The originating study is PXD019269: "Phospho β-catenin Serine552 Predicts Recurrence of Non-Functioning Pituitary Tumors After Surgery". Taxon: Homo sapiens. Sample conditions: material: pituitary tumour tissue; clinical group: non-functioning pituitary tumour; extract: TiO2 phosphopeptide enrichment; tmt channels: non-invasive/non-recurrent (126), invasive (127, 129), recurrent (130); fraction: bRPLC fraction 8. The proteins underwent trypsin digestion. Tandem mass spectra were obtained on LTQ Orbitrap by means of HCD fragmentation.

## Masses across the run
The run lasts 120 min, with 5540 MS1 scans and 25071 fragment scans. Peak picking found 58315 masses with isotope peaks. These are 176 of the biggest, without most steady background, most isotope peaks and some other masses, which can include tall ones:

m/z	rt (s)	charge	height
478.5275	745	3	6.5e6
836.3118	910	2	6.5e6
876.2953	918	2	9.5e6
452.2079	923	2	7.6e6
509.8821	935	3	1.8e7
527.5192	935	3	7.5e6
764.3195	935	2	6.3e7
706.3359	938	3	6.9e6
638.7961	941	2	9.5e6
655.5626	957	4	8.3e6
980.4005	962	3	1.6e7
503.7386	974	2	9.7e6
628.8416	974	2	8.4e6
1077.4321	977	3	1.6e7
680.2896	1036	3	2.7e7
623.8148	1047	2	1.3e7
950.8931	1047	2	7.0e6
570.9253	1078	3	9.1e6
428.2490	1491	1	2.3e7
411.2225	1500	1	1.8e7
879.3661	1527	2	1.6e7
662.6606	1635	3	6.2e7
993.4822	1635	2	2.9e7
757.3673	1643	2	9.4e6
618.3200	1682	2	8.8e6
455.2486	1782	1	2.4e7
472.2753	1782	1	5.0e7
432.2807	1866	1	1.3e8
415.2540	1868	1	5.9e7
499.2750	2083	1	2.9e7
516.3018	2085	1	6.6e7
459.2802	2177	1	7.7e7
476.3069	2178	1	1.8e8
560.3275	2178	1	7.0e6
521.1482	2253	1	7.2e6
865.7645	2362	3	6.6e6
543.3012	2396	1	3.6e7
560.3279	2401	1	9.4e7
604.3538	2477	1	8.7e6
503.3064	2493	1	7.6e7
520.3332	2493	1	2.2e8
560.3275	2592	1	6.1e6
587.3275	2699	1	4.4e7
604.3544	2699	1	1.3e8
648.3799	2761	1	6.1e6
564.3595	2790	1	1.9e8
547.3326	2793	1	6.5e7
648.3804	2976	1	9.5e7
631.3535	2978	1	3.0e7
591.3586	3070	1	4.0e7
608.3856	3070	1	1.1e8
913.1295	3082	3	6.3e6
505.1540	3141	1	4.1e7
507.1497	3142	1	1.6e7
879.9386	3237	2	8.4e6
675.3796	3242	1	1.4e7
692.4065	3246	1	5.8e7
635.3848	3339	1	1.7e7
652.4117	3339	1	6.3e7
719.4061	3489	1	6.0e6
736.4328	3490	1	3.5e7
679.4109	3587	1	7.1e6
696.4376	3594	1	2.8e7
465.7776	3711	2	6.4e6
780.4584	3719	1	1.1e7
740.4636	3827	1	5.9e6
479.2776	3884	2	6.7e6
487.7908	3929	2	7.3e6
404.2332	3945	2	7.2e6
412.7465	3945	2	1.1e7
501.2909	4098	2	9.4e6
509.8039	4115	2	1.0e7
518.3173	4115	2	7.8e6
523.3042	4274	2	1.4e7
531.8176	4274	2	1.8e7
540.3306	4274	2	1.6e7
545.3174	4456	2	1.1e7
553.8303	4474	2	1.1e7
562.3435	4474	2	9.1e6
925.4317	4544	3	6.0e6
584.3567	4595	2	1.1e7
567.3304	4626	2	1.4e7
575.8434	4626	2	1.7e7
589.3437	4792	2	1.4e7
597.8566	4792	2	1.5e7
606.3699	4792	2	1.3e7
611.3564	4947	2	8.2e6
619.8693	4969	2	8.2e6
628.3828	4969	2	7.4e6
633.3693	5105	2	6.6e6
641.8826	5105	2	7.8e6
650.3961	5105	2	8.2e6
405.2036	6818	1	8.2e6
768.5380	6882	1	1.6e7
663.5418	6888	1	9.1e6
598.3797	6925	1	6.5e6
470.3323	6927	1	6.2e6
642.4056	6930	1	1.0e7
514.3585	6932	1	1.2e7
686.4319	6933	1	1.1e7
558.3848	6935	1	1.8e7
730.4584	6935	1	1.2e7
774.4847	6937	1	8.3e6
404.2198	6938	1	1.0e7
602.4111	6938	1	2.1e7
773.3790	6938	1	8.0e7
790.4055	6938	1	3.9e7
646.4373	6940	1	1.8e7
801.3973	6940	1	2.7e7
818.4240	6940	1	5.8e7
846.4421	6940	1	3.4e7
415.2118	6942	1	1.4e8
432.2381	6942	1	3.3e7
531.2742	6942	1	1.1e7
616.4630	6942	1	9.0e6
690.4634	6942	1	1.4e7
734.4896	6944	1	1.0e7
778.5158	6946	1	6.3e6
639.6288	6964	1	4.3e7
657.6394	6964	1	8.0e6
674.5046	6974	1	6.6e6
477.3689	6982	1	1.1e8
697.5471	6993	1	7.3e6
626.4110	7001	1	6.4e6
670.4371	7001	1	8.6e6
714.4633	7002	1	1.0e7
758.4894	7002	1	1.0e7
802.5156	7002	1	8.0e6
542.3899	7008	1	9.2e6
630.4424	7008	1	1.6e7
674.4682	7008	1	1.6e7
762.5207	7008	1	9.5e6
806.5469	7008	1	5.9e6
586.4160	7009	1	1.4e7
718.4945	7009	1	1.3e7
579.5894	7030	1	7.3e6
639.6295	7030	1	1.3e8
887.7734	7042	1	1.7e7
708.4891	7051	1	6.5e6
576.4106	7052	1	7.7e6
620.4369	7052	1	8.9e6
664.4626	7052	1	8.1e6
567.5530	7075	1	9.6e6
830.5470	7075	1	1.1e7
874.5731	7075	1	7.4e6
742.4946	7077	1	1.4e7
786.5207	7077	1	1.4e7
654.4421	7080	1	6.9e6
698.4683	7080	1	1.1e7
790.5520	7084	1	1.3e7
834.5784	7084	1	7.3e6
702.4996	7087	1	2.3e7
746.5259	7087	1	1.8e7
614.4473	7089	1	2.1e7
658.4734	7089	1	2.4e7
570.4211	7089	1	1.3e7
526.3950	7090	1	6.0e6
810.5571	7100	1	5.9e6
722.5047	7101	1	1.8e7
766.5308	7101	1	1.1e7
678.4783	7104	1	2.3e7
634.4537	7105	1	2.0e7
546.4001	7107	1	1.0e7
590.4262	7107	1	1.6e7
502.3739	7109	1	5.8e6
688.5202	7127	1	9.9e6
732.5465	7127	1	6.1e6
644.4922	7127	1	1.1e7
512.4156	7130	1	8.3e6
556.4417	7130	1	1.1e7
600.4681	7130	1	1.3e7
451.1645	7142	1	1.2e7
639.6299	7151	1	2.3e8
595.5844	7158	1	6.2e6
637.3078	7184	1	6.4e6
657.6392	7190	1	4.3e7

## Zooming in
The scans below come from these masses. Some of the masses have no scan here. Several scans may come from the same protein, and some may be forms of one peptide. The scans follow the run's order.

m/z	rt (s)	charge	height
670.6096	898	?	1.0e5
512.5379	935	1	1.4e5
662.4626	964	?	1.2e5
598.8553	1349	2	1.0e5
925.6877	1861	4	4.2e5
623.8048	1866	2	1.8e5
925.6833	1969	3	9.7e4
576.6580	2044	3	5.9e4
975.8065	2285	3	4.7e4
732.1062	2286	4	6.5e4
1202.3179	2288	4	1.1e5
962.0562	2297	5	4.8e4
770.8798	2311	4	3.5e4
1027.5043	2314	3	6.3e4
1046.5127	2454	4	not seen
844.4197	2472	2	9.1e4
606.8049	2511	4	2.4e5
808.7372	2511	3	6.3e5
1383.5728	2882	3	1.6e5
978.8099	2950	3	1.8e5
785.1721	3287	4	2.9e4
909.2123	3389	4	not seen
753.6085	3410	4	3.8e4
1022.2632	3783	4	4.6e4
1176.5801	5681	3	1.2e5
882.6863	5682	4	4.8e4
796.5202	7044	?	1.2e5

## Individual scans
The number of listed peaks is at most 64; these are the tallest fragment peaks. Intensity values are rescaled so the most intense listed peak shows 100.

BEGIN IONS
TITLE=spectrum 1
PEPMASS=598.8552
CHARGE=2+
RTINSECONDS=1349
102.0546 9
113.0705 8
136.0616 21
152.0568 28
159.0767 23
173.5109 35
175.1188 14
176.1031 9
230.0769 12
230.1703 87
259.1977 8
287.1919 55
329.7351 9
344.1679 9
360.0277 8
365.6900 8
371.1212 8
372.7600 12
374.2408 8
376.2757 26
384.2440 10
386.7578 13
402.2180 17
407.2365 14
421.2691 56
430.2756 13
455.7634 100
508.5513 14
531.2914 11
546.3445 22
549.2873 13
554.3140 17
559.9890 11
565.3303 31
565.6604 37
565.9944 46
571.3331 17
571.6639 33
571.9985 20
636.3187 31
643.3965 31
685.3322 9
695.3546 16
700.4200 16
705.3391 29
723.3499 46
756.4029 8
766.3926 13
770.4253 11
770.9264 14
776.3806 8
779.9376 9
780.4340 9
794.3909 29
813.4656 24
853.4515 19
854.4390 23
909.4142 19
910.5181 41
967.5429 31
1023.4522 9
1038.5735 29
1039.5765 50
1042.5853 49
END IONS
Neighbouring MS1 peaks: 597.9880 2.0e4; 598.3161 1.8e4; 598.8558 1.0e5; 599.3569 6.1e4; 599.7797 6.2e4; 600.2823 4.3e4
Assignments:
230.1703 → intact tag
259.1977 → a1
287.1919 → b1
376.2757 → y1
384.2440 → b2
407.2365 → y6^2
455.7634 → y7^2
546.3445 → y3
554.3140 → b4
643.3965 → y4
700.4200 → y5
813.4656 → y6
910.5181 → y7
Candidate: [TMT6plex]-GPP[Oxidation]GPP[Oxidation]GK[TMT6plex]
Probability: 75%
Could also be: none of these (25%)
Source protein: Collagen alpha-1(I) chain (COL1A1, P02452) (or a close relative), if the peptide is right

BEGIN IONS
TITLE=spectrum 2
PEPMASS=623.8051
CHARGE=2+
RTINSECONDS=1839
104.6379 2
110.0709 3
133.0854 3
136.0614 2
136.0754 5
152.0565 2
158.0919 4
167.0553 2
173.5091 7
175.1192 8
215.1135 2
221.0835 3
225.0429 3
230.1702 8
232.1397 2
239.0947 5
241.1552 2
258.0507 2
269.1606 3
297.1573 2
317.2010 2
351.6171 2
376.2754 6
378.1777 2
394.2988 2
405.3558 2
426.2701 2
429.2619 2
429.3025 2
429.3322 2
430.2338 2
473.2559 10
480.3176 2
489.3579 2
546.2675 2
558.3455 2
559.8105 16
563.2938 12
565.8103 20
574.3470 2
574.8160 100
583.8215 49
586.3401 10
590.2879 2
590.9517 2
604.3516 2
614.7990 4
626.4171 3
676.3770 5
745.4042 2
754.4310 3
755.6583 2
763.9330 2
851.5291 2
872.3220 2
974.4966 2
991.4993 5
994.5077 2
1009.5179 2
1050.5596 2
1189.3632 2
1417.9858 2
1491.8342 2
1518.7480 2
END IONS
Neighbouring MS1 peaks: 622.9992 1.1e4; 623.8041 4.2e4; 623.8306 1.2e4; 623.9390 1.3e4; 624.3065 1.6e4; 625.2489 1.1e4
Assignments:
136.0754 → Y immonium
158.0919 → y1-17
175.1192 → y1
215.1135 → y2-17
230.1702 → intact tag
232.1397 → y2
317.2010 → b1
378.1777 → y3-17
473.2559 → b3-98
546.2675 → y5-17
563.2938 → y5
574.8160 → parent-98^2
586.3401 → b4-98
614.7990 → parent-18^2
676.3770 → y6
745.4042 → y7-98
754.4310 → b6-98
Candidate: [TMT6plex]-SSS[Phospho]LPAYGR
Probability: 75%
Could also be: [TMT6plex]-SS[Phospho]SLPAYGR (20%)
Source protein: Dematin (DMTN, Q08495)

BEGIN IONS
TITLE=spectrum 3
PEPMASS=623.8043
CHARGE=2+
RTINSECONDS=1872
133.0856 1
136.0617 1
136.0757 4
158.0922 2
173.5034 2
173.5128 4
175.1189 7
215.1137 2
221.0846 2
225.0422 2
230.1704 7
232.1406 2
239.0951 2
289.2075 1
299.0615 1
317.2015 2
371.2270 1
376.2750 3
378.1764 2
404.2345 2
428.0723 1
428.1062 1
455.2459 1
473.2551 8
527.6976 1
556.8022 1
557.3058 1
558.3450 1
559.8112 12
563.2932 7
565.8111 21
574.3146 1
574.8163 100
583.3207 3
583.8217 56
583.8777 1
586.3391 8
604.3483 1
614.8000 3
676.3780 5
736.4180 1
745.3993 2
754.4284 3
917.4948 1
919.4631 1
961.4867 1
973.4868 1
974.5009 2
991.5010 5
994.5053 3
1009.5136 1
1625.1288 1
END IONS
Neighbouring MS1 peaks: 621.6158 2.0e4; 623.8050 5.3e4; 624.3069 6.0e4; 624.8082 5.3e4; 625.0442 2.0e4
Assignments:
136.0757 → Y immonium
158.0922 → y1-17
175.1189 → y1
215.1137 → y2-17
230.1704 → intact tag
232.1406 → y2
289.2075 → a1
317.2015 → b1
378.1764 → y3-17
404.2345 → b2
473.2551 → b3-98
563.2932 → y5
574.8163 → parent-98^2
586.3391 → b4-98
614.8000 → parent-18^2
676.3780 → y6
745.3993 → y7-98
754.4284 → b6-98
917.4948 → b7-98
Candidate: [TMT6plex]-SSS[Phospho]LPAYGR
Probability: 98%
Source protein: Dematin (DMTN, Q08495)

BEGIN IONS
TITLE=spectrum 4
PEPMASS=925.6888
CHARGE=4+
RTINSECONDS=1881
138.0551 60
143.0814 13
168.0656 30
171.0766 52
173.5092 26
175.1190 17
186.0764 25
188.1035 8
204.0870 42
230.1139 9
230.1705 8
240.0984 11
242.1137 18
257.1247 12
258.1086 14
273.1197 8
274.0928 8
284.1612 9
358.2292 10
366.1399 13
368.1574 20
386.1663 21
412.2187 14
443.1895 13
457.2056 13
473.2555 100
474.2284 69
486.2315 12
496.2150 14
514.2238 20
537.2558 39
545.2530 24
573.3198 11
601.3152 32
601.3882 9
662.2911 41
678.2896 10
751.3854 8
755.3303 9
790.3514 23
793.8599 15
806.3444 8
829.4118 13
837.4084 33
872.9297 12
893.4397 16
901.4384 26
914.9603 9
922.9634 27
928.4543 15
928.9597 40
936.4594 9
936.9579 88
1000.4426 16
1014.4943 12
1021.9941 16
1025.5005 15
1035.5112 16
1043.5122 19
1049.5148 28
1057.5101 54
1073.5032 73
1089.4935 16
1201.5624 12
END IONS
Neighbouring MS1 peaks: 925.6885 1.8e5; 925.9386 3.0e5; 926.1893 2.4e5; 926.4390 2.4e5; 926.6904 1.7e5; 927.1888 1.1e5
Assignments:
175.1190 → y1
230.1705 → intact tag
358.2292 → b2
473.2555 → b3
573.3198 → a5
601.3152 → b5
662.2911 → y6
790.3514 → y7
1057.5101 → y10
Candidate: [TMT6plex]-GAN[Deamidated]GAPGNDGAK[TMT6plex]GDAGAPGAPGS[Phospho]QGAPGLQGM[Oxidation]PGER
Probability: 30%
Could also be: [TMT6plex]-GANGAPGNDGAK[TMT6plex]GDAGAPGAPGS[Phospho]QGAPGLQGMP[Oxidation]GER with an M+1 precursor (20%); none of these (50%)
Source protein: Collagen alpha-1(I) chain (COL1A1, P02452), if the peptide is right

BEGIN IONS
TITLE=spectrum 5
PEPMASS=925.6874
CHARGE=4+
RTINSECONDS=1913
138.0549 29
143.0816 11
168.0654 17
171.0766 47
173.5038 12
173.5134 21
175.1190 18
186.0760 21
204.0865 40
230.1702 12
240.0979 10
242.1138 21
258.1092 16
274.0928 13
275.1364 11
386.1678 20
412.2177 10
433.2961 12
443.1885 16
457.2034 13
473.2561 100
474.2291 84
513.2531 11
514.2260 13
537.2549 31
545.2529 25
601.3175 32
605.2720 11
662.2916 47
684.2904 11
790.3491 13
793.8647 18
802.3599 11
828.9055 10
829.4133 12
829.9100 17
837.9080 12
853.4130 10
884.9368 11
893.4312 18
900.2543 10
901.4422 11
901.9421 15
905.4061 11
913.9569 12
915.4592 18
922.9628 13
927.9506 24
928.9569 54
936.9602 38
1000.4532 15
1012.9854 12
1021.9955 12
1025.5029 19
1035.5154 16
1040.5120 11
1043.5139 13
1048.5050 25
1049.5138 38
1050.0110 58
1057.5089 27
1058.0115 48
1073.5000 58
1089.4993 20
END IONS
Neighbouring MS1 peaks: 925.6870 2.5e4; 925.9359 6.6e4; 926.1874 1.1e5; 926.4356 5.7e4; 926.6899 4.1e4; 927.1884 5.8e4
Assignments:
175.1190 → y1
230.1702 → intact tag
473.2561 → b3
513.2531 → b4-17
601.3175 → b5
605.2720 → y5
662.2916 → y6
790.3491 → y7
1057.5089 → y10
Candidate: [TMT6plex]-GAN[Deamidated]GAPGNDGAK[TMT6plex]GDAGAPGAPGS[Phospho]QGAPGLQGM[Oxidation]PGER
Probability: 40%
Could also be: [TMT6plex]-GANGAPGNDGAK[TMT6plex]GDAGAPGAPGS[Phospho]QGAPGLQGMP[Oxidation]GER with an M+1 precursor (15%); none of these (45%)
Source protein: Collagen alpha-1(I) chain (COL1A1, P02452), if the peptide is right

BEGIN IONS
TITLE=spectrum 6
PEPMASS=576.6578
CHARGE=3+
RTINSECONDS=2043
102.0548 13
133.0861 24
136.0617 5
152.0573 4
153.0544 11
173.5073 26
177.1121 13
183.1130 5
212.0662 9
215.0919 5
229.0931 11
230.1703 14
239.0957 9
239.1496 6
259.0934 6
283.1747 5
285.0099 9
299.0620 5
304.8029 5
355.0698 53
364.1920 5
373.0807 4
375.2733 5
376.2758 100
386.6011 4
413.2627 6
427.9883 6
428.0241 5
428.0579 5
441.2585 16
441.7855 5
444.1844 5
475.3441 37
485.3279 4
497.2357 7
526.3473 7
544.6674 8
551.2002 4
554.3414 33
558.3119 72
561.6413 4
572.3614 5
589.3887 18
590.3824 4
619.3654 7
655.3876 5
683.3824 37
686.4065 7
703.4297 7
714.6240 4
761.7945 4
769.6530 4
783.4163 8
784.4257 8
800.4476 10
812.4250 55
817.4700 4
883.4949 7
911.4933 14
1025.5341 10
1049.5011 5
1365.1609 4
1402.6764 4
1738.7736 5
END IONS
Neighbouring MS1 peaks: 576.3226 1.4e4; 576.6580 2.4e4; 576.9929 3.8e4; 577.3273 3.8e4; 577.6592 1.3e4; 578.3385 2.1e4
Assignments:
102.0548 → E immonium
229.0931 → NN internal
230.1703 → intact tag
239.1496 → b2-17
259.0934 → EE internal
376.2758 → y1
413.2627 → a4
441.2585 → b4
475.3441 → y2
526.3473 → a5
554.3414 → b5
572.3614 → y3-17
589.3887 → y3
655.3876 → a6
683.3824 → b6
686.4065 → y4-17
703.4297 → y4
784.4257 → a7
800.4476 → y5-17
812.4250 → b7
817.4700 → y5
883.4949 → a8
911.4933 → b8
1025.5341 → b9
Candidate: RVNAIEEVNNNVK[TMT6plex]
Probability: 99%
Source protein: ADP-ribosylation factor-binding protein GGA1 (GGA1, Q9UJY5)

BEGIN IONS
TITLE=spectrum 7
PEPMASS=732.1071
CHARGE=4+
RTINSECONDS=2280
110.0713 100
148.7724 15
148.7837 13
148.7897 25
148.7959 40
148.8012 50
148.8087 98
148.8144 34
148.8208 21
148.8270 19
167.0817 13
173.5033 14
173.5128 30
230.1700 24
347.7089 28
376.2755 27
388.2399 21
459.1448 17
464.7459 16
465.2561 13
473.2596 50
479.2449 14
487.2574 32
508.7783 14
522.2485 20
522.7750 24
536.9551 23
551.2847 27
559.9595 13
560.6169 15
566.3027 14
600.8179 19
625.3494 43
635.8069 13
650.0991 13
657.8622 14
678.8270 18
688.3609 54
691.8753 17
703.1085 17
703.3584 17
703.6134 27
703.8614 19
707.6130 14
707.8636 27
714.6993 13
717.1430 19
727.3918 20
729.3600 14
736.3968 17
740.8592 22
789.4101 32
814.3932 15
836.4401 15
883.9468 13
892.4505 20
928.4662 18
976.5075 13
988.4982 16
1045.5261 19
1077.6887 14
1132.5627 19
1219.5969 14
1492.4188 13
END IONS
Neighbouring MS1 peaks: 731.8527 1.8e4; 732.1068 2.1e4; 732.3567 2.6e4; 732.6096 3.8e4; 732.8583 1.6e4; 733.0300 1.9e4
Assignments:
110.0713 → H immonium
230.1700 → intact tag
388.2399 → b2
487.2574 → b8-98^2
522.7750 → b9-98^2
551.2847 → b10-98^2
600.8179 → b11-98^2
625.3494 → b5-98
678.8270 → y13^2
688.3609 → y6
707.6130 → parent-98^4
707.8636 → parent-98^4+i
736.3968 → b14-98^2
740.8592 → b13-18^2
789.4101 → y7
836.4401 → b7-98
883.9468 → y18-17^2
892.4505 → y18^2
988.4982 → y9
1045.5261 → y10
1132.5627 → y11
1219.5969 → y12
Candidate: [TMT6plex]-SAPAS[Phospho]PNHAGVLSAHSSGAQTPESLSR
Probability: 98%
Source protein: Forkhead box protein K2 (FOXK2, Q01167)

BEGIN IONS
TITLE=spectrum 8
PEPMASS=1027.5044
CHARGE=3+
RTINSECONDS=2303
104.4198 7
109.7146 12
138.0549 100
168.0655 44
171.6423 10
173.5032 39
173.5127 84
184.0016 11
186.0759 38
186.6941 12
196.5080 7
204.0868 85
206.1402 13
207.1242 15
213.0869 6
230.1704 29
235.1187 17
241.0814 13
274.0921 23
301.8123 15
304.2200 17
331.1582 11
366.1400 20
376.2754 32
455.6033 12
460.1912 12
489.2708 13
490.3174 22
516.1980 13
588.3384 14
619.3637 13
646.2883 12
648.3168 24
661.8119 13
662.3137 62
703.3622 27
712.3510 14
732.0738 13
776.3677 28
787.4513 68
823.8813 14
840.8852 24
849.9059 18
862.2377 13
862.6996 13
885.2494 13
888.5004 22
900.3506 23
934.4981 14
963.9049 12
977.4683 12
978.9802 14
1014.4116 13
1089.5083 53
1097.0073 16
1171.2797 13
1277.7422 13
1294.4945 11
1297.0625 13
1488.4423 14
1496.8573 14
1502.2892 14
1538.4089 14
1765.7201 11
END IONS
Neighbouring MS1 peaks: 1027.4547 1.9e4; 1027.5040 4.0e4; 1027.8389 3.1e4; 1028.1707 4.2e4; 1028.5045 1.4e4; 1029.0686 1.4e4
Assignments:
230.1704 → intact tag
376.2754 → y1
489.2708 → b2
490.3174 → y2
588.3384 → b3
619.3637 → y3
662.3137 → b9^2
703.3622 → b4
776.3677 → b11^2
787.4513 → y5
840.8852 → b12^2
888.5004 → y6
1089.5083 → b7
1097.0073 → b16^2
Candidate: [TMT6plex]-MQVDQEEPHVEEQQQQTPAENK[TMT6plex]
Probability: 99%
Source protein: Heat shock 70 kDa protein 4 (HSPA4, P34932)

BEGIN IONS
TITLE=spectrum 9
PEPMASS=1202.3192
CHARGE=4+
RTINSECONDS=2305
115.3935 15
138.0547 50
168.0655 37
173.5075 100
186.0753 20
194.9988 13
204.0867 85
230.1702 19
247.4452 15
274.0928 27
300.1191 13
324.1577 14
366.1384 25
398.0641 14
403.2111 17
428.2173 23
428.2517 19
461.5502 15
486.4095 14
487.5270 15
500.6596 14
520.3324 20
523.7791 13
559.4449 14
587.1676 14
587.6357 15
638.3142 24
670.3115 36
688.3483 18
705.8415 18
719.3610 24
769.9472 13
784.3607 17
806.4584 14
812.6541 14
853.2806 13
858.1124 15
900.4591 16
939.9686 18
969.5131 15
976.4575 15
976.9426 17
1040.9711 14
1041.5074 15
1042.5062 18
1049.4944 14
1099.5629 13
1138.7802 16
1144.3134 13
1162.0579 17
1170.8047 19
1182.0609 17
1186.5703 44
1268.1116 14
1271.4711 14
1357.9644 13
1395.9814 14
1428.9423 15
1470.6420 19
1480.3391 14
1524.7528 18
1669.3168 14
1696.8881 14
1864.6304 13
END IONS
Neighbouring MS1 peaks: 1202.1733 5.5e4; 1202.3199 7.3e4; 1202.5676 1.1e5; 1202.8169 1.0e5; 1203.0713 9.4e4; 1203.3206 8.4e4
Assignments:
230.1702 → intact tag
520.3324 → y3
670.3115 → b9^2
719.3610 → b4
784.3607 → b11^2
806.4584 → y6
976.4575 → b6
976.9426 → b14^2
1040.9711 → b15^2
1041.5074 → b7-64
1042.5062 → b7-64+i
Candidate: [TMT6plex]-M[Oxidation]QVDQEEPHVEEQQQQTPAENK[TMT6plex]AESEEM[Oxidation]ETSQAGSK[TMT6plex]
Probability: 60%
Could also be: none of these (40%)
Source protein: Heat shock 70 kDa protein 4 (HSPA4, P34932), if the peptide is right

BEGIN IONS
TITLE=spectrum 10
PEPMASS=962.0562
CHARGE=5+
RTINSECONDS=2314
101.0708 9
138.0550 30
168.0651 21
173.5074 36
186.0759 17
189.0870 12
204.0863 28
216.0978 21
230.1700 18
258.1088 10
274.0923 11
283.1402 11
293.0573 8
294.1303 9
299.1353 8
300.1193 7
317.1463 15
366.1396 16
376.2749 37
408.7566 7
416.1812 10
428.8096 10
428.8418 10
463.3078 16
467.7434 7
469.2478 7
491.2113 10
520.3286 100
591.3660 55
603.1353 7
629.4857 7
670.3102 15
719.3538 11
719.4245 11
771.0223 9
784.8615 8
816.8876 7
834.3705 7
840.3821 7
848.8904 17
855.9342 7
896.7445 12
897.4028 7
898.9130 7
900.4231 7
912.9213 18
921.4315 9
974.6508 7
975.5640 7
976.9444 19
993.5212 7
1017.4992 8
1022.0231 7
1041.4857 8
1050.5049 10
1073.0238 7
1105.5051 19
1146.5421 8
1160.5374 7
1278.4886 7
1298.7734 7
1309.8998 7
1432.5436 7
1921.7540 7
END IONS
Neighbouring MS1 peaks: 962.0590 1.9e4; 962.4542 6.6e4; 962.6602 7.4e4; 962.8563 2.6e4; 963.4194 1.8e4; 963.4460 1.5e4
Assignments:
101.0708 → Q immonium
216.0978 → AGS internal
230.1700 → intact tag
299.1353 → TSQ-18 internal
317.1463 → TSQ internal
376.2749 → y1
463.3078 → y2
520.3286 → y3
591.3660 → y4
670.3102 → b9^2
719.3538 → b4
719.4245 → y5
840.3821 → b12-17^2
848.8904 → b12^2
912.9213 → b13^2
976.9444 → b14^2
1050.5049 → b23^3
1105.5051 → b7
Candidate: [TMT6plex]-M[Oxidation]QVDQEEPHVEEQQQQTPAENK[TMT6plex]AESEEM[Oxidation]ETSQAGSK[TMT6plex]
Probability: 90%
Source protein: Heat shock 70 kDa protein 4 (HSPA4, P34932)

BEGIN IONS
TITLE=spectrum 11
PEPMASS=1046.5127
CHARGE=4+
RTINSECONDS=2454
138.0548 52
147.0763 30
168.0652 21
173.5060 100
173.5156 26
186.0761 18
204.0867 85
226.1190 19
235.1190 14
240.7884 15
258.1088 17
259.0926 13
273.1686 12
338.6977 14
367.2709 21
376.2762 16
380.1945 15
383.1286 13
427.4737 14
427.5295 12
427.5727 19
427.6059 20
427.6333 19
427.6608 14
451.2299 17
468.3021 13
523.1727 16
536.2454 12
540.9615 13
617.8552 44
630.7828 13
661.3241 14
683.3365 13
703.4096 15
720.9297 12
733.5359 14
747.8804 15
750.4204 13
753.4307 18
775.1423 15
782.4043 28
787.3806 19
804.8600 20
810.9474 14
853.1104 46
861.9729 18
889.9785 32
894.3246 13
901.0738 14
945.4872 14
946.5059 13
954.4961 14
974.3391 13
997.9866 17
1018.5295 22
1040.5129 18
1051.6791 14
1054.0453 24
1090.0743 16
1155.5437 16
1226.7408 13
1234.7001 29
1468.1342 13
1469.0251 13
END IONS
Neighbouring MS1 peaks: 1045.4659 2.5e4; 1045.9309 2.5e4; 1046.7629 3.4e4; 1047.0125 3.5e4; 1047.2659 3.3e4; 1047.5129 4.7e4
Assignments:
367.2709 → y2^2
376.2762 → y1
380.1945 → PGPQ internal
451.2299 → PGPQA internal
468.3021 → y4^2
540.9615 → y11^3
617.8552 → y7^2
733.5359 → y2
753.4307 → y10^2
787.3806 → b5
810.9474 → y11^2
853.1104 → y21^3
889.9785 → y13^2
945.4872 → y14-17^2
1018.5295 → y15^2
1040.5129 → b8
1054.0453 → y16^2
1155.5437 → b9
1234.7001 → y7
Candidate: [TMT6plex]-NAEQN[Deamidated]GPVDGQGDNPGPQAAEQGTDTAVPSDSDK[TMT6plex]K[TMT6plex]
Probability: 55%
Could also be: [TMT6plex]-N[Deamidated]AEQNGPVDGQGDNPGPQAAEQGTDTAVPSDSDK[TMT6plex]K[TMT6plex] (30%); none of these (15%)
Source protein: Heat shock 70 kDa protein 4 (HSPA4, P34932)

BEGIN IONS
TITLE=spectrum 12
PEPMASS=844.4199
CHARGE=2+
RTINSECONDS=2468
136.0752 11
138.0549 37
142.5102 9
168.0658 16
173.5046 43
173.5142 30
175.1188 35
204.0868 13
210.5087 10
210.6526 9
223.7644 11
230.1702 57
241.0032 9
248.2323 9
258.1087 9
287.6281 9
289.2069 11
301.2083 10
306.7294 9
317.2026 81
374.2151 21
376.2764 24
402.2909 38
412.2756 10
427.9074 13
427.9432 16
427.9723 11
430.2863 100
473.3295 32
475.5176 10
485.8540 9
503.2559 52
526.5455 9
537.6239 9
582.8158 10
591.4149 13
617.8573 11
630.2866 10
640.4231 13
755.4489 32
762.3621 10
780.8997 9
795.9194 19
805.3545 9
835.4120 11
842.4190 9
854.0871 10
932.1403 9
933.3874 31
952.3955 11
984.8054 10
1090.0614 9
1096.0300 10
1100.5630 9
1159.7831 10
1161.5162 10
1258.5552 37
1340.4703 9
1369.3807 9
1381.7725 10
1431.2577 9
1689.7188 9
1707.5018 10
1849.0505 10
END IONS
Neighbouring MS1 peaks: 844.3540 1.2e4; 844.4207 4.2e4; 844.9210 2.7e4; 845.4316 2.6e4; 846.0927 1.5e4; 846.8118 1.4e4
Assignments:
175.1188 → y1
230.1702 → intact tag
289.2069 → a1
317.2026 → b1
374.2151 → y3
402.2909 → a2
412.2756 → b2-18
430.2863 → b2
503.2559 → y4
640.4231 → b4
755.4489 → b5
835.4120 → parent-18^2
933.3874 → y8
1258.5552 → y11
Candidate: [TMT6plex]-SIPLDEGEDEAQR
Probability: 99%
Source protein: Cytoplasmic dynein 1 heavy chain 1 (DYNC1H1, Q14204)

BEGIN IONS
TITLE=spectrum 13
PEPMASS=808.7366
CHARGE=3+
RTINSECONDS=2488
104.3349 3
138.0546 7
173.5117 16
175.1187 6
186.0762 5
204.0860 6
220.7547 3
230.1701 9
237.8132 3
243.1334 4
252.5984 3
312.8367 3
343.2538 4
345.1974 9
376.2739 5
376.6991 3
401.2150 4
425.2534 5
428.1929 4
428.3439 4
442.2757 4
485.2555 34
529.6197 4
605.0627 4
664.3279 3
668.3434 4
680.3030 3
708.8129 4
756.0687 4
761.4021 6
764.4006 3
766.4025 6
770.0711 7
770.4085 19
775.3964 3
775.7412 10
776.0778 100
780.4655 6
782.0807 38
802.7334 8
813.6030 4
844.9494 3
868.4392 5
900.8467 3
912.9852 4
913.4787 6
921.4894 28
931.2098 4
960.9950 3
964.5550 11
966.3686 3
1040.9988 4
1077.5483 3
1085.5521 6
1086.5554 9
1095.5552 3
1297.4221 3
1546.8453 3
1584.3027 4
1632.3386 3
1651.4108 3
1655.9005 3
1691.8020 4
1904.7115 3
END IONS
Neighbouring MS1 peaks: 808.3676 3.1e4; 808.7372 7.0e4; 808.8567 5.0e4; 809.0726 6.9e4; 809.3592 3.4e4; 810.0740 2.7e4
Assignments:
175.1187 → y1
230.1701 → intact tag
345.1974 → b1
425.2534 → y4-17
442.2757 → y4
485.2555 → b3-98
680.3030 → b11^2
766.4025 → y16^2
776.0778 → parent-98^3
780.4655 → y8
802.7334 → parent-18^3
921.4894 → y19^2
964.5550 → y10
Candidate: [TMT6plex]-DAS[Phospho]PGRGSHGQTPSPGALPLGR
Probability: 90%
Source protein: Synapsin-1 (SYN1, P17600)

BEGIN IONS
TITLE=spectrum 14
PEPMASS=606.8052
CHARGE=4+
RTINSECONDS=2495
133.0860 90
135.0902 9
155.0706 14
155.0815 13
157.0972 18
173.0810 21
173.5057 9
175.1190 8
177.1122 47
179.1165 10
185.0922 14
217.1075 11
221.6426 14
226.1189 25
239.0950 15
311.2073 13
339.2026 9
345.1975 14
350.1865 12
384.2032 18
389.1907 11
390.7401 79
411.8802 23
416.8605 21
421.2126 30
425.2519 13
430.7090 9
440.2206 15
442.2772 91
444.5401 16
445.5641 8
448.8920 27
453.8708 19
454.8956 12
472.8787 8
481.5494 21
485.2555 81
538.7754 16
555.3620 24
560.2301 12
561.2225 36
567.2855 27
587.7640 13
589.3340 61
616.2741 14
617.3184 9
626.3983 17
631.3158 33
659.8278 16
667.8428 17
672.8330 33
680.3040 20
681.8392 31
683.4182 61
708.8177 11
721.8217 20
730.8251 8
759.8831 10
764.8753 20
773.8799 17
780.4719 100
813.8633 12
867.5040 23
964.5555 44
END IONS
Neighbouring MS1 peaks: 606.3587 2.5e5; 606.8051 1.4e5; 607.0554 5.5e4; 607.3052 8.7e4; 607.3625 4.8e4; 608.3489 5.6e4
Same neutral mass as scan 13, in a different charge state and at about the same time. The peaks in common include scan 13's b1, b11^2, y1, y4, y8 and y10.
Assignments:
155.0815 → PG internal
157.0972 → PS-28 internal
175.1190 → y1
185.0922 → PS internal
221.6426 → y4^2
226.1189 → PGA internal
339.2026 → PGAL internal
345.1975 → b1
390.7401 → y8^2
425.2519 → y4-17
442.2772 → y4
453.8708 → b11^3
485.2555 → b3-98
538.7754 → b9-98^2
555.3620 → y5
567.2855 → b10-98^2
587.7640 → b9^2
616.2741 → b10^2
626.3983 → y6
631.3158 → b11-98^2
680.3040 → b11^2
681.8392 → b12-98^2
683.4182 → y7
721.8217 → b12-18^2
730.8251 → b12^2
773.8799 → b14-98^2
780.4719 → y8
813.8633 → b14-18^2
867.5040 → y9
964.5555 → y10
Candidate: [TMT6plex]-DAS[Phospho]PGRGSHGQTPSPGALPLGR
Probability: 98%
Source protein: Synapsin-1 (SYN1, P17600)

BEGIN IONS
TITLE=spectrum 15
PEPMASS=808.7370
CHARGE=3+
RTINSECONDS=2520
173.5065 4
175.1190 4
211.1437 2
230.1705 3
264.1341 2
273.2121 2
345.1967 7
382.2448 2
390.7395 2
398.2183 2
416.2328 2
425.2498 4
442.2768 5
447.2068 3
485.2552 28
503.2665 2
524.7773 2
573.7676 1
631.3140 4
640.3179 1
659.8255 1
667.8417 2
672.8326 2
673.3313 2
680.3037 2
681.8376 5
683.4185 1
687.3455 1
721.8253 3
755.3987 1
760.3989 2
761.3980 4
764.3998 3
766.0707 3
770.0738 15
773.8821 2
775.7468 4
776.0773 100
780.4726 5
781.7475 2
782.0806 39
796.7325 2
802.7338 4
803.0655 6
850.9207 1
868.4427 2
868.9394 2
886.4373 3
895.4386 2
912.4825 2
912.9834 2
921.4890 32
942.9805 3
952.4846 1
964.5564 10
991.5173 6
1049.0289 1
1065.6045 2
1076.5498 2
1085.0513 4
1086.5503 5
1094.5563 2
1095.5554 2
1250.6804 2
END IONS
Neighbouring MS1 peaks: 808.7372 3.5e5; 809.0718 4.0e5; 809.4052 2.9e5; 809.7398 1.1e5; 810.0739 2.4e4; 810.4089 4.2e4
The same precursor as scan 13. Recurring here: that scan's b1, b11^2, y1, y4, y8, y10 and y19^2.
Assignments:
175.1190 → y1
211.1437 → LP internal
230.1705 → intact tag
345.1967 → b1
390.7395 → y8^2
416.2328 → b2
425.2498 → y4-17
442.2768 → y4
447.2068 → b6^2
485.2552 → b3-98
631.3140 → b11-98^2
680.3037 → b11^2
681.8376 → b12-98^2
683.4185 → y7
721.8253 → b12-18^2
773.8821 → b14-98^2
776.0773 → parent-98^3
780.4726 → y8
802.7338 → parent-18^3
803.0655 → parent-17^3
850.9207 → b16-98^2
886.4373 → b17-98^2
912.4825 → y19-18^2
912.9834 → y19-17^2
921.4890 → y19^2
942.9805 → b18-98^2
964.5564 → y10
1065.6045 → y11
1076.5498 → b9-98
1250.6804 → y13
Candidate: [TMT6plex]-DAS[Phospho]PGRGSHGQTPSPGALPLGR
Probability: 98%
Source protein: Synapsin-1 (SYN1, P17600)

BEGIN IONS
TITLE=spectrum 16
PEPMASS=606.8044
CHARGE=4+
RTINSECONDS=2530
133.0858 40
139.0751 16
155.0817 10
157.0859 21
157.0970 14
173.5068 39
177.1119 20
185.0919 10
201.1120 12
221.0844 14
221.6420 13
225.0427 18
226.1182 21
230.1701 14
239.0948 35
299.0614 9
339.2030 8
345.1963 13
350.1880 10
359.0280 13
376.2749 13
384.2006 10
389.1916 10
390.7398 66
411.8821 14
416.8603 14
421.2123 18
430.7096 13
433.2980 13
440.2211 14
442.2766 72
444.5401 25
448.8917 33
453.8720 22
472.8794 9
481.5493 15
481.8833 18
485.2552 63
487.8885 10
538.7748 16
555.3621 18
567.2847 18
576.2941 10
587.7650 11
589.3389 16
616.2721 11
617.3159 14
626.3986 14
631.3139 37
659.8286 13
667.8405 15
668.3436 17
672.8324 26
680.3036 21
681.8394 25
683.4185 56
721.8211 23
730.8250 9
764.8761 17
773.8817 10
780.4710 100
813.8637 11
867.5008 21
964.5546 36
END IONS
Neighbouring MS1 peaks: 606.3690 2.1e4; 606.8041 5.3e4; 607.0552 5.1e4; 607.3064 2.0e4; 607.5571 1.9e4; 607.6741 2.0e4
The same neutral mass as scan 13, at another charge. The peaks in common include that scan's b1, b11^2, y4, y8 and y10.
Assignments:
155.0817 → PG internal
157.0970 → PS-28 internal
185.0919 → PS internal
221.6420 → y4^2
226.1182 → PGA internal
230.1701 → intact tag
339.2030 → PGAL internal
345.1963 → b1
390.7398 → y8^2
442.2766 → y4
453.8720 → b11^3
485.2552 → b3-98
538.7748 → b9-98^2
555.3621 → y5
567.2847 → b10-98^2
587.7650 → b9^2
616.2721 → b10^2
626.3986 → y6
631.3139 → b11-98^2
680.3036 → b11^2
681.8394 → b12-98^2
683.4185 → y7
721.8211 → b12-18^2
730.8250 → b12^2
773.8817 → b14-98^2
780.4710 → y8
813.8637 → b14-18^2
867.5008 → y9
964.5546 → y10
Candidate: [TMT6plex]-DAS[Phospho]PGRGSHGQTPSPGALPLGR
Probability: 98%
Source protein: Synapsin-1 (SYN1, P17600)

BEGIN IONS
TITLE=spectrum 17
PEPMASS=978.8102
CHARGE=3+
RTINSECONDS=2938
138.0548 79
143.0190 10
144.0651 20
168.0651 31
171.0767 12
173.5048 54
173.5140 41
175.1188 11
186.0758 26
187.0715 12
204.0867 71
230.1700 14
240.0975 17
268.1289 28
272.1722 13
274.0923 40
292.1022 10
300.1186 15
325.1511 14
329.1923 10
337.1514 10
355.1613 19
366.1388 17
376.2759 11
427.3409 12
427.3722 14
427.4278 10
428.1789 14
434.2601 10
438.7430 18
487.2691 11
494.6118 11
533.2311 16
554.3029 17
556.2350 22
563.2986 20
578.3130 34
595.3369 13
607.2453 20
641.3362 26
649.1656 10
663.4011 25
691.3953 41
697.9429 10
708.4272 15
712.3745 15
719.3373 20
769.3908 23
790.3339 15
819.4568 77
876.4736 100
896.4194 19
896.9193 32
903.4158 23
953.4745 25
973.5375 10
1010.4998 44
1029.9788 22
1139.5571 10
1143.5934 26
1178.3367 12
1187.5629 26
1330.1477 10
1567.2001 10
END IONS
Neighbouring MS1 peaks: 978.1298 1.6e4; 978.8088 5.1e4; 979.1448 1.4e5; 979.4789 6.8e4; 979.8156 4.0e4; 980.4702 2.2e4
Assignments:
175.1188 → y1
230.1700 → intact tag
268.1289 → GPP[Oxidation] internal
272.1722 → y2
300.1186 → P[Oxidation]GE internal
325.1511 → GPP[Oxidation]G internal
329.1923 → y3
355.1613 → PP[Oxidation]GS internal
428.1789 → P[Oxidation]GEQ internal
434.2601 → b2
554.3029 → y6
578.3130 → b4
641.3362 → y7
663.4011 → a5
691.3953 → b5
712.3745 → y8
719.3373 → y16^2
769.3908 → y9
819.4568 → b6
876.4736 → b7
896.4194 → y20^2
896.9193 → y20^2+i
953.4745 → y11
973.5375 → b8
1010.4998 → y12
1029.9788 → y23^2
1143.5934 → b10
Candidate: [TMT6plex]-GFSGLQGPP[Oxidation]GPP[Oxidation]GSP[Oxidation]GEQGPSGASGPAGPR
Probability: 70%
Could also be: none of these (30%)
Source protein: Collagen alpha-1(I) chain (COL1A1, P02452), if the peptide is right

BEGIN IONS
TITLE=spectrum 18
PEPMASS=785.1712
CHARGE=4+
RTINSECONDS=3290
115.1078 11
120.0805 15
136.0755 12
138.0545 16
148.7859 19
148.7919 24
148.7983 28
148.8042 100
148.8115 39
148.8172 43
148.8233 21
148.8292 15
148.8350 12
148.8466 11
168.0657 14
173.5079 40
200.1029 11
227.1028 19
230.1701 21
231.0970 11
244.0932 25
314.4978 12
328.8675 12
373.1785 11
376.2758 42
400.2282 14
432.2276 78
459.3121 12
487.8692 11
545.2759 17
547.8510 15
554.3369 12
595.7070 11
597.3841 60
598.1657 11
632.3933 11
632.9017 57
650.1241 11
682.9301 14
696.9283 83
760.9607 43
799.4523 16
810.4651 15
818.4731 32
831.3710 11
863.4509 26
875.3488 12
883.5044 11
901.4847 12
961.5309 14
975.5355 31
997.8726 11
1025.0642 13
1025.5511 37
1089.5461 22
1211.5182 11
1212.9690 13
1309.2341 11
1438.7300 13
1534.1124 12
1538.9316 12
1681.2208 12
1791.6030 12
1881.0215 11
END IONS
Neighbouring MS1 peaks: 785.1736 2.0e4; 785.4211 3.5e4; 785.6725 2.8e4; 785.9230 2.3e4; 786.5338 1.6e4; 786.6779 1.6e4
Assignments:
230.1701 → intact tag
376.2758 → y1
400.2282 → y5-64^2
432.2276 → y5^2
459.3121 → y2-64
545.2759 → y7^2
547.8510 → b8^2
597.3841 → b9^2
632.9017 → b10^2
696.9283 → b11^2
760.9607 → b12^2
799.4523 → y5-64
818.4731 → b13^2
863.4509 → y5
975.5355 → b16^2
1025.0642 → b17^2
1025.5511 → y7-64
1089.5461 → y7
1438.7300 → y11-64
Candidate: [TMT6plex]-VLRPQVTAVAQQN[Deamidated]QGEVPEPQDM[Oxidation]K[TMT6plex]
Probability: 75%
Could also be: [TMT6plex]-VLRPQVTAVAQQN[Deamidated]QGEVPEP[Oxidation]QDMK[TMT6plex] (10%); none of these (15%)
Source protein: Cytoplasmic dynein 1 heavy chain 1 (DYNC1H1, Q14204)

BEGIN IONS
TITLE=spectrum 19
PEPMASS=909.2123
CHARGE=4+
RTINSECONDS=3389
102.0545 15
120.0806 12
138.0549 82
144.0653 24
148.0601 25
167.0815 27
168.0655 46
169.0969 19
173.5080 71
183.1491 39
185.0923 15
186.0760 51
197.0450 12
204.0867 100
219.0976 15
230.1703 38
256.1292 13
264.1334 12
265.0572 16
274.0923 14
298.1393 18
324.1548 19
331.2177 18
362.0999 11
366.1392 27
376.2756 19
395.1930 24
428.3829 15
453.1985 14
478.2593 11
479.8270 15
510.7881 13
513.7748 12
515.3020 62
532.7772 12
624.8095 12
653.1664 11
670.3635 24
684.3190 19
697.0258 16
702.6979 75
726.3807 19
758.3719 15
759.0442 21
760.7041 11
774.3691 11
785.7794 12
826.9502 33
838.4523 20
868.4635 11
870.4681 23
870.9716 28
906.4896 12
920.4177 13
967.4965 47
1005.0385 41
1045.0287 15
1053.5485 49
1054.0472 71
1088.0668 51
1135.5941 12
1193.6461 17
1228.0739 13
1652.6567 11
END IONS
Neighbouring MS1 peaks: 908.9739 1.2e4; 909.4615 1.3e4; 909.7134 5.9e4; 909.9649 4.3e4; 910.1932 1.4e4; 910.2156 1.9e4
Assignments:
102.0545 → E immonium
230.1703 → intact tag
256.1292 → ASP internal
324.1548 → PPE internal
331.2177 → b1
453.1985 → PPEE internal
515.3020 → b3
670.3635 → y20^3
758.3719 → y22^3
826.9502 → y16^2
838.4523 → b6
870.4681 → y17^2
870.9716 → y17^2+i
967.4965 → b7
1005.0385 → y20^2
1088.0668 → y22-98^2
Candidate: [TMT6plex]-TPSPPEEPSPLPS[Phospho]PTASPNHTLAPASPAPARPR
Probability: 75%
Could also be: [TMT6plex]-TPSPPEEPS[Phospho]PLPSPTASPNHTLAPASPAPARPR (15%)
Source protein: Amphiphysin (AMPH, P49418)

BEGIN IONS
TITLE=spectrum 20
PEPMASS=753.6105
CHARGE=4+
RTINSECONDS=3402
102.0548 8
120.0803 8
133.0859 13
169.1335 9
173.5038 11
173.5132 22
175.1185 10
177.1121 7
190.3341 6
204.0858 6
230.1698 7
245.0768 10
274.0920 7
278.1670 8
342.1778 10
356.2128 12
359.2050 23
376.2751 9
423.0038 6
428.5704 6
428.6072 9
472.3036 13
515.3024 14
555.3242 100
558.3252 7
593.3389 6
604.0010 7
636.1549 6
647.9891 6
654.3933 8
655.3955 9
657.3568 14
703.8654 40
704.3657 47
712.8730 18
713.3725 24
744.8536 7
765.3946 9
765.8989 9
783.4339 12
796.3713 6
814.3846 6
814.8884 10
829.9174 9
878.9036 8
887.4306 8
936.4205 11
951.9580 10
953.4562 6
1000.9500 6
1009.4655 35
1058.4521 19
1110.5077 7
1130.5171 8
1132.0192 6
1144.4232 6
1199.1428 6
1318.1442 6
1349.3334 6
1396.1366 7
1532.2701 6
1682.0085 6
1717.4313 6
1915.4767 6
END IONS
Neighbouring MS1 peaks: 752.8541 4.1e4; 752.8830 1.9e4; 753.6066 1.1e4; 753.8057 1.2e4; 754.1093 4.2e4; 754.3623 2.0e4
Assignments:
102.0548 → E immonium
175.1185 → y1
230.1698 → intact tag
245.0768 → ED internal
278.1670 → y5^2
342.1778 → y3-17
359.2050 → y3
472.3036 → b5^2
515.3024 → b3
555.3242 → y5
558.3252 → b7^2
654.3933 → y6
657.3568 → b9-98^2
765.3946 → b11-98^2
765.8989 → b11-98^2+i
783.4339 → y7
814.3846 → b11^2
814.8884 → b11^2+i
829.9174 → b12-98^2
878.9036 → b12^2
887.4306 → b13-98^2
936.4205 → b13^2
951.9580 → b14-98^2
1000.9500 → b14^2
1009.4655 → b15-98^2
1058.4521 → b15^2
1130.5171 → b17-98^2
Candidate: [TMT6plex]-VADAK[TMT6plex]GDS[Phospho]ESEEDEDLEVPVPSR
Probability: 95%
Could also be: [TMT6plex]-VADAK[TMT6plex]GDSES[Phospho]EEDEDLEVPVPSR (5%)
Source protein: cAMP-dependent protein kinase type II-alpha regulatory subunit (PRKAR2A, P13861)

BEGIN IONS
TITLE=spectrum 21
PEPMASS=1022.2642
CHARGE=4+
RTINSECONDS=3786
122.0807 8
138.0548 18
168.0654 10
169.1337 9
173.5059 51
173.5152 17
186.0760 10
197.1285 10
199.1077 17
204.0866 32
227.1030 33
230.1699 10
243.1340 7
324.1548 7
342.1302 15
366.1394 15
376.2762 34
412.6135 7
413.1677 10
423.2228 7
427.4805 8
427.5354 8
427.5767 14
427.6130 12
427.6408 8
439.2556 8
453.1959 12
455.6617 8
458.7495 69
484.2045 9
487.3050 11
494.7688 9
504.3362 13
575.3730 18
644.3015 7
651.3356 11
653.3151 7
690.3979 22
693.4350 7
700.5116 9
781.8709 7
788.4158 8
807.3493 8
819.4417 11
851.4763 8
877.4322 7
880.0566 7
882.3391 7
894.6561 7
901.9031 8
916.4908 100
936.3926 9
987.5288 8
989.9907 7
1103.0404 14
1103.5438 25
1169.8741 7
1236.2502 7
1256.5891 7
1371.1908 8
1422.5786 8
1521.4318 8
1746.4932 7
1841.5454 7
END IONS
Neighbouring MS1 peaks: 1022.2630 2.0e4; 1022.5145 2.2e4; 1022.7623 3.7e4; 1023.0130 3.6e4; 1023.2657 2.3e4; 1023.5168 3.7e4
Assignments: no ion series assigned
Candidate: unidentified

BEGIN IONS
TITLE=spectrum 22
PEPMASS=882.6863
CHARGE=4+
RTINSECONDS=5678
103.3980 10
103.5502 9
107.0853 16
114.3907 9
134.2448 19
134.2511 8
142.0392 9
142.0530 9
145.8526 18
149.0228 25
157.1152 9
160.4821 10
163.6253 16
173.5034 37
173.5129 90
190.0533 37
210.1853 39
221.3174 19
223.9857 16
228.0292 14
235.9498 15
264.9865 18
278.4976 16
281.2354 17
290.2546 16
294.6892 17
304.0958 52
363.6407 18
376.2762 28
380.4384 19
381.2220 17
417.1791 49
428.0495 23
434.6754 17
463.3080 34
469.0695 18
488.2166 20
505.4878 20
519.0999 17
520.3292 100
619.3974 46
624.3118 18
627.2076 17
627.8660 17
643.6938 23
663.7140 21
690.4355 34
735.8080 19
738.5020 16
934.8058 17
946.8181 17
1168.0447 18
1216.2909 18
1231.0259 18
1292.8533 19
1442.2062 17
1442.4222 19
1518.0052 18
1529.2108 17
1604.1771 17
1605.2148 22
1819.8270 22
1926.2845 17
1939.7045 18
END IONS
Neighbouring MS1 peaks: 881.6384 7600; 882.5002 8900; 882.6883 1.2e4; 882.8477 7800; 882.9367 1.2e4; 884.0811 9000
Assignments:
190.0533 → b1
304.0958 → b2
376.2762 → y1
417.1791 → b3
463.3080 → y2
488.2166 → b4
520.3292 → y3
619.3974 → y4
690.4355 → y5
Candidate: [Acetyl]-M[Oxidation]NLASQSGEAGAGQLLFANFNQDNTSLAVGSK[TMT6plex]
Probability: 90%
Source protein: Isoform 2 of WD repeat domain phosphoinositide-interacting protein 2 (WIPI2, Q9Y4P8-2)

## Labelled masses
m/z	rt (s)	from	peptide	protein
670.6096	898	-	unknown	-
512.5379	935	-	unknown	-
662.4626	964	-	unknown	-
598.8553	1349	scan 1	[TMT6plex]-GPP[Oxidation]GPP[Oxidation]GK[TMT6plex] (uncertain)	COL1A1 (or a close relative), if the peptide is right
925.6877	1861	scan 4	[TMT6plex]-GAN[Deamidated]GAPGNDGAK[TMT6plex]GDAGAPGAPGS[Phospho]QGAPGLQGM[Oxidation]PGER (only a guess)	COL1A1, if the peptide is right
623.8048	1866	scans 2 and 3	[TMT6plex]-SSS[Phospho]LPAYGR	DMTN
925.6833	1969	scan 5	[TMT6plex]-GAN[Deamidated]GAPGNDGAK[TMT6plex]GDAGAPGAPGS[Phospho]QGAPGLQGM[Oxidation]PGER (only a guess)	COL1A1, if the peptide is right
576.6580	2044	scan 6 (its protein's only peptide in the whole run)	RVNAIEEVNNNVK[TMT6plex]	GGA1 (rests on one peptide)
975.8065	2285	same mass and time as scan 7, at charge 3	[TMT6plex]-SAPAS[Phospho]PNHAGVLSAHSSGAQTPESLSR	FOXK2
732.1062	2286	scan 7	[TMT6plex]-SAPAS[Phospho]PNHAGVLSAHSSGAQTPESLSR	FOXK2
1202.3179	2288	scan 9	[TMT6plex]-M[Oxidation]QVDQEEPHVEEQQQQTPAENK[TMT6plex]AESEEM[Oxidation]ETSQAGSK[TMT6plex] (uncertain)	HSPA4, if the peptide is right
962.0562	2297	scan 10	[TMT6plex]-M[Oxidation]QVDQEEPHVEEQQQQTPAENK[TMT6plex]AESEEM[Oxidation]ETSQAGSK[TMT6plex]	HSPA4
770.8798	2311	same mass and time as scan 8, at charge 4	[TMT6plex]-MQVDQEEPHVEEQQQQTPAENK[TMT6plex]	HSPA4
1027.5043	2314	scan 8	[TMT6plex]-MQVDQEEPHVEEQQQQTPAENK[TMT6plex]	HSPA4
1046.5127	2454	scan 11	[TMT6plex]-NAEQN[Deamidated]GPVDGQGDNPGPQAAEQGTDTAVPSDSDK[TMT6plex]K[TMT6plex] (site uncertain)	HSPA4
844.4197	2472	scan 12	[TMT6plex]-SIPLDEGEDEAQR	DYNC1H1
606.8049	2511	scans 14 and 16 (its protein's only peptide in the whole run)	[TMT6plex]-DAS[Phospho]PGRGSHGQTPSPGALPLGR	SYN1 (rests on one peptide)
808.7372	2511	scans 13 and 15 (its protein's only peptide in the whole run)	[TMT6plex]-DAS[Phospho]PGRGSHGQTPSPGALPLGR	SYN1 (rests on one peptide)
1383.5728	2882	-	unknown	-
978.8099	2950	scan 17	[TMT6plex]-GFSGLQGPP[Oxidation]GPP[Oxidation]GSP[Oxidation]GEQGPSGASGPAGPR (uncertain)	COL1A1, if the peptide is right
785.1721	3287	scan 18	[TMT6plex]-VLRPQVTAVAQQN[Deamidated]QGEVPEPQDM[Oxidation]K[TMT6plex] (site uncertain)	DYNC1H1
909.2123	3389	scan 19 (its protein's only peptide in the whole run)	[TMT6plex]-TPSPPEEPSPLPS[Phospho]PTASPNHTLAPASPAPARPR (site uncertain)	AMPH (rests on one peptide)
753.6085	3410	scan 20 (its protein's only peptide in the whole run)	[TMT6plex]-VADAK[TMT6plex]GDS[Phospho]ESEEDEDLEVPVPSR (site uncertain)	PRKAR2A (rests on one peptide)
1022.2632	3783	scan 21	unknown	-
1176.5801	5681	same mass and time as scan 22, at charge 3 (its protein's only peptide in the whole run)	[Acetyl]-M[Oxidation]NLASQSGEAGAGQLLFANFNQDNTSLAVGSK[TMT6plex]	WIPI2 (rests on one peptide)
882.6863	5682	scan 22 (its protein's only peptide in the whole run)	[Acetyl]-M[Oxidation]NLASQSGEAGAGQLLFANFNQDNTSLAVGSK[TMT6plex]	WIPI2 (rests on one peptide)
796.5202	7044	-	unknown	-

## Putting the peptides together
- Scans 8, 10 and 11: 3 peptides of Heat shock 70 kDa protein 4 (HSPA4, P34932). These scans cover residues 522-557 and 799-833 of its 840 residues. Scan 9 may belong here too.
- Scans 12 and 18: 2 peptides of Cytoplasmic dynein 1 heavy chain 1 (DYNC1H1, Q14204). These scans cover residues 483-506 and 2384-2396 of its 4646 residues.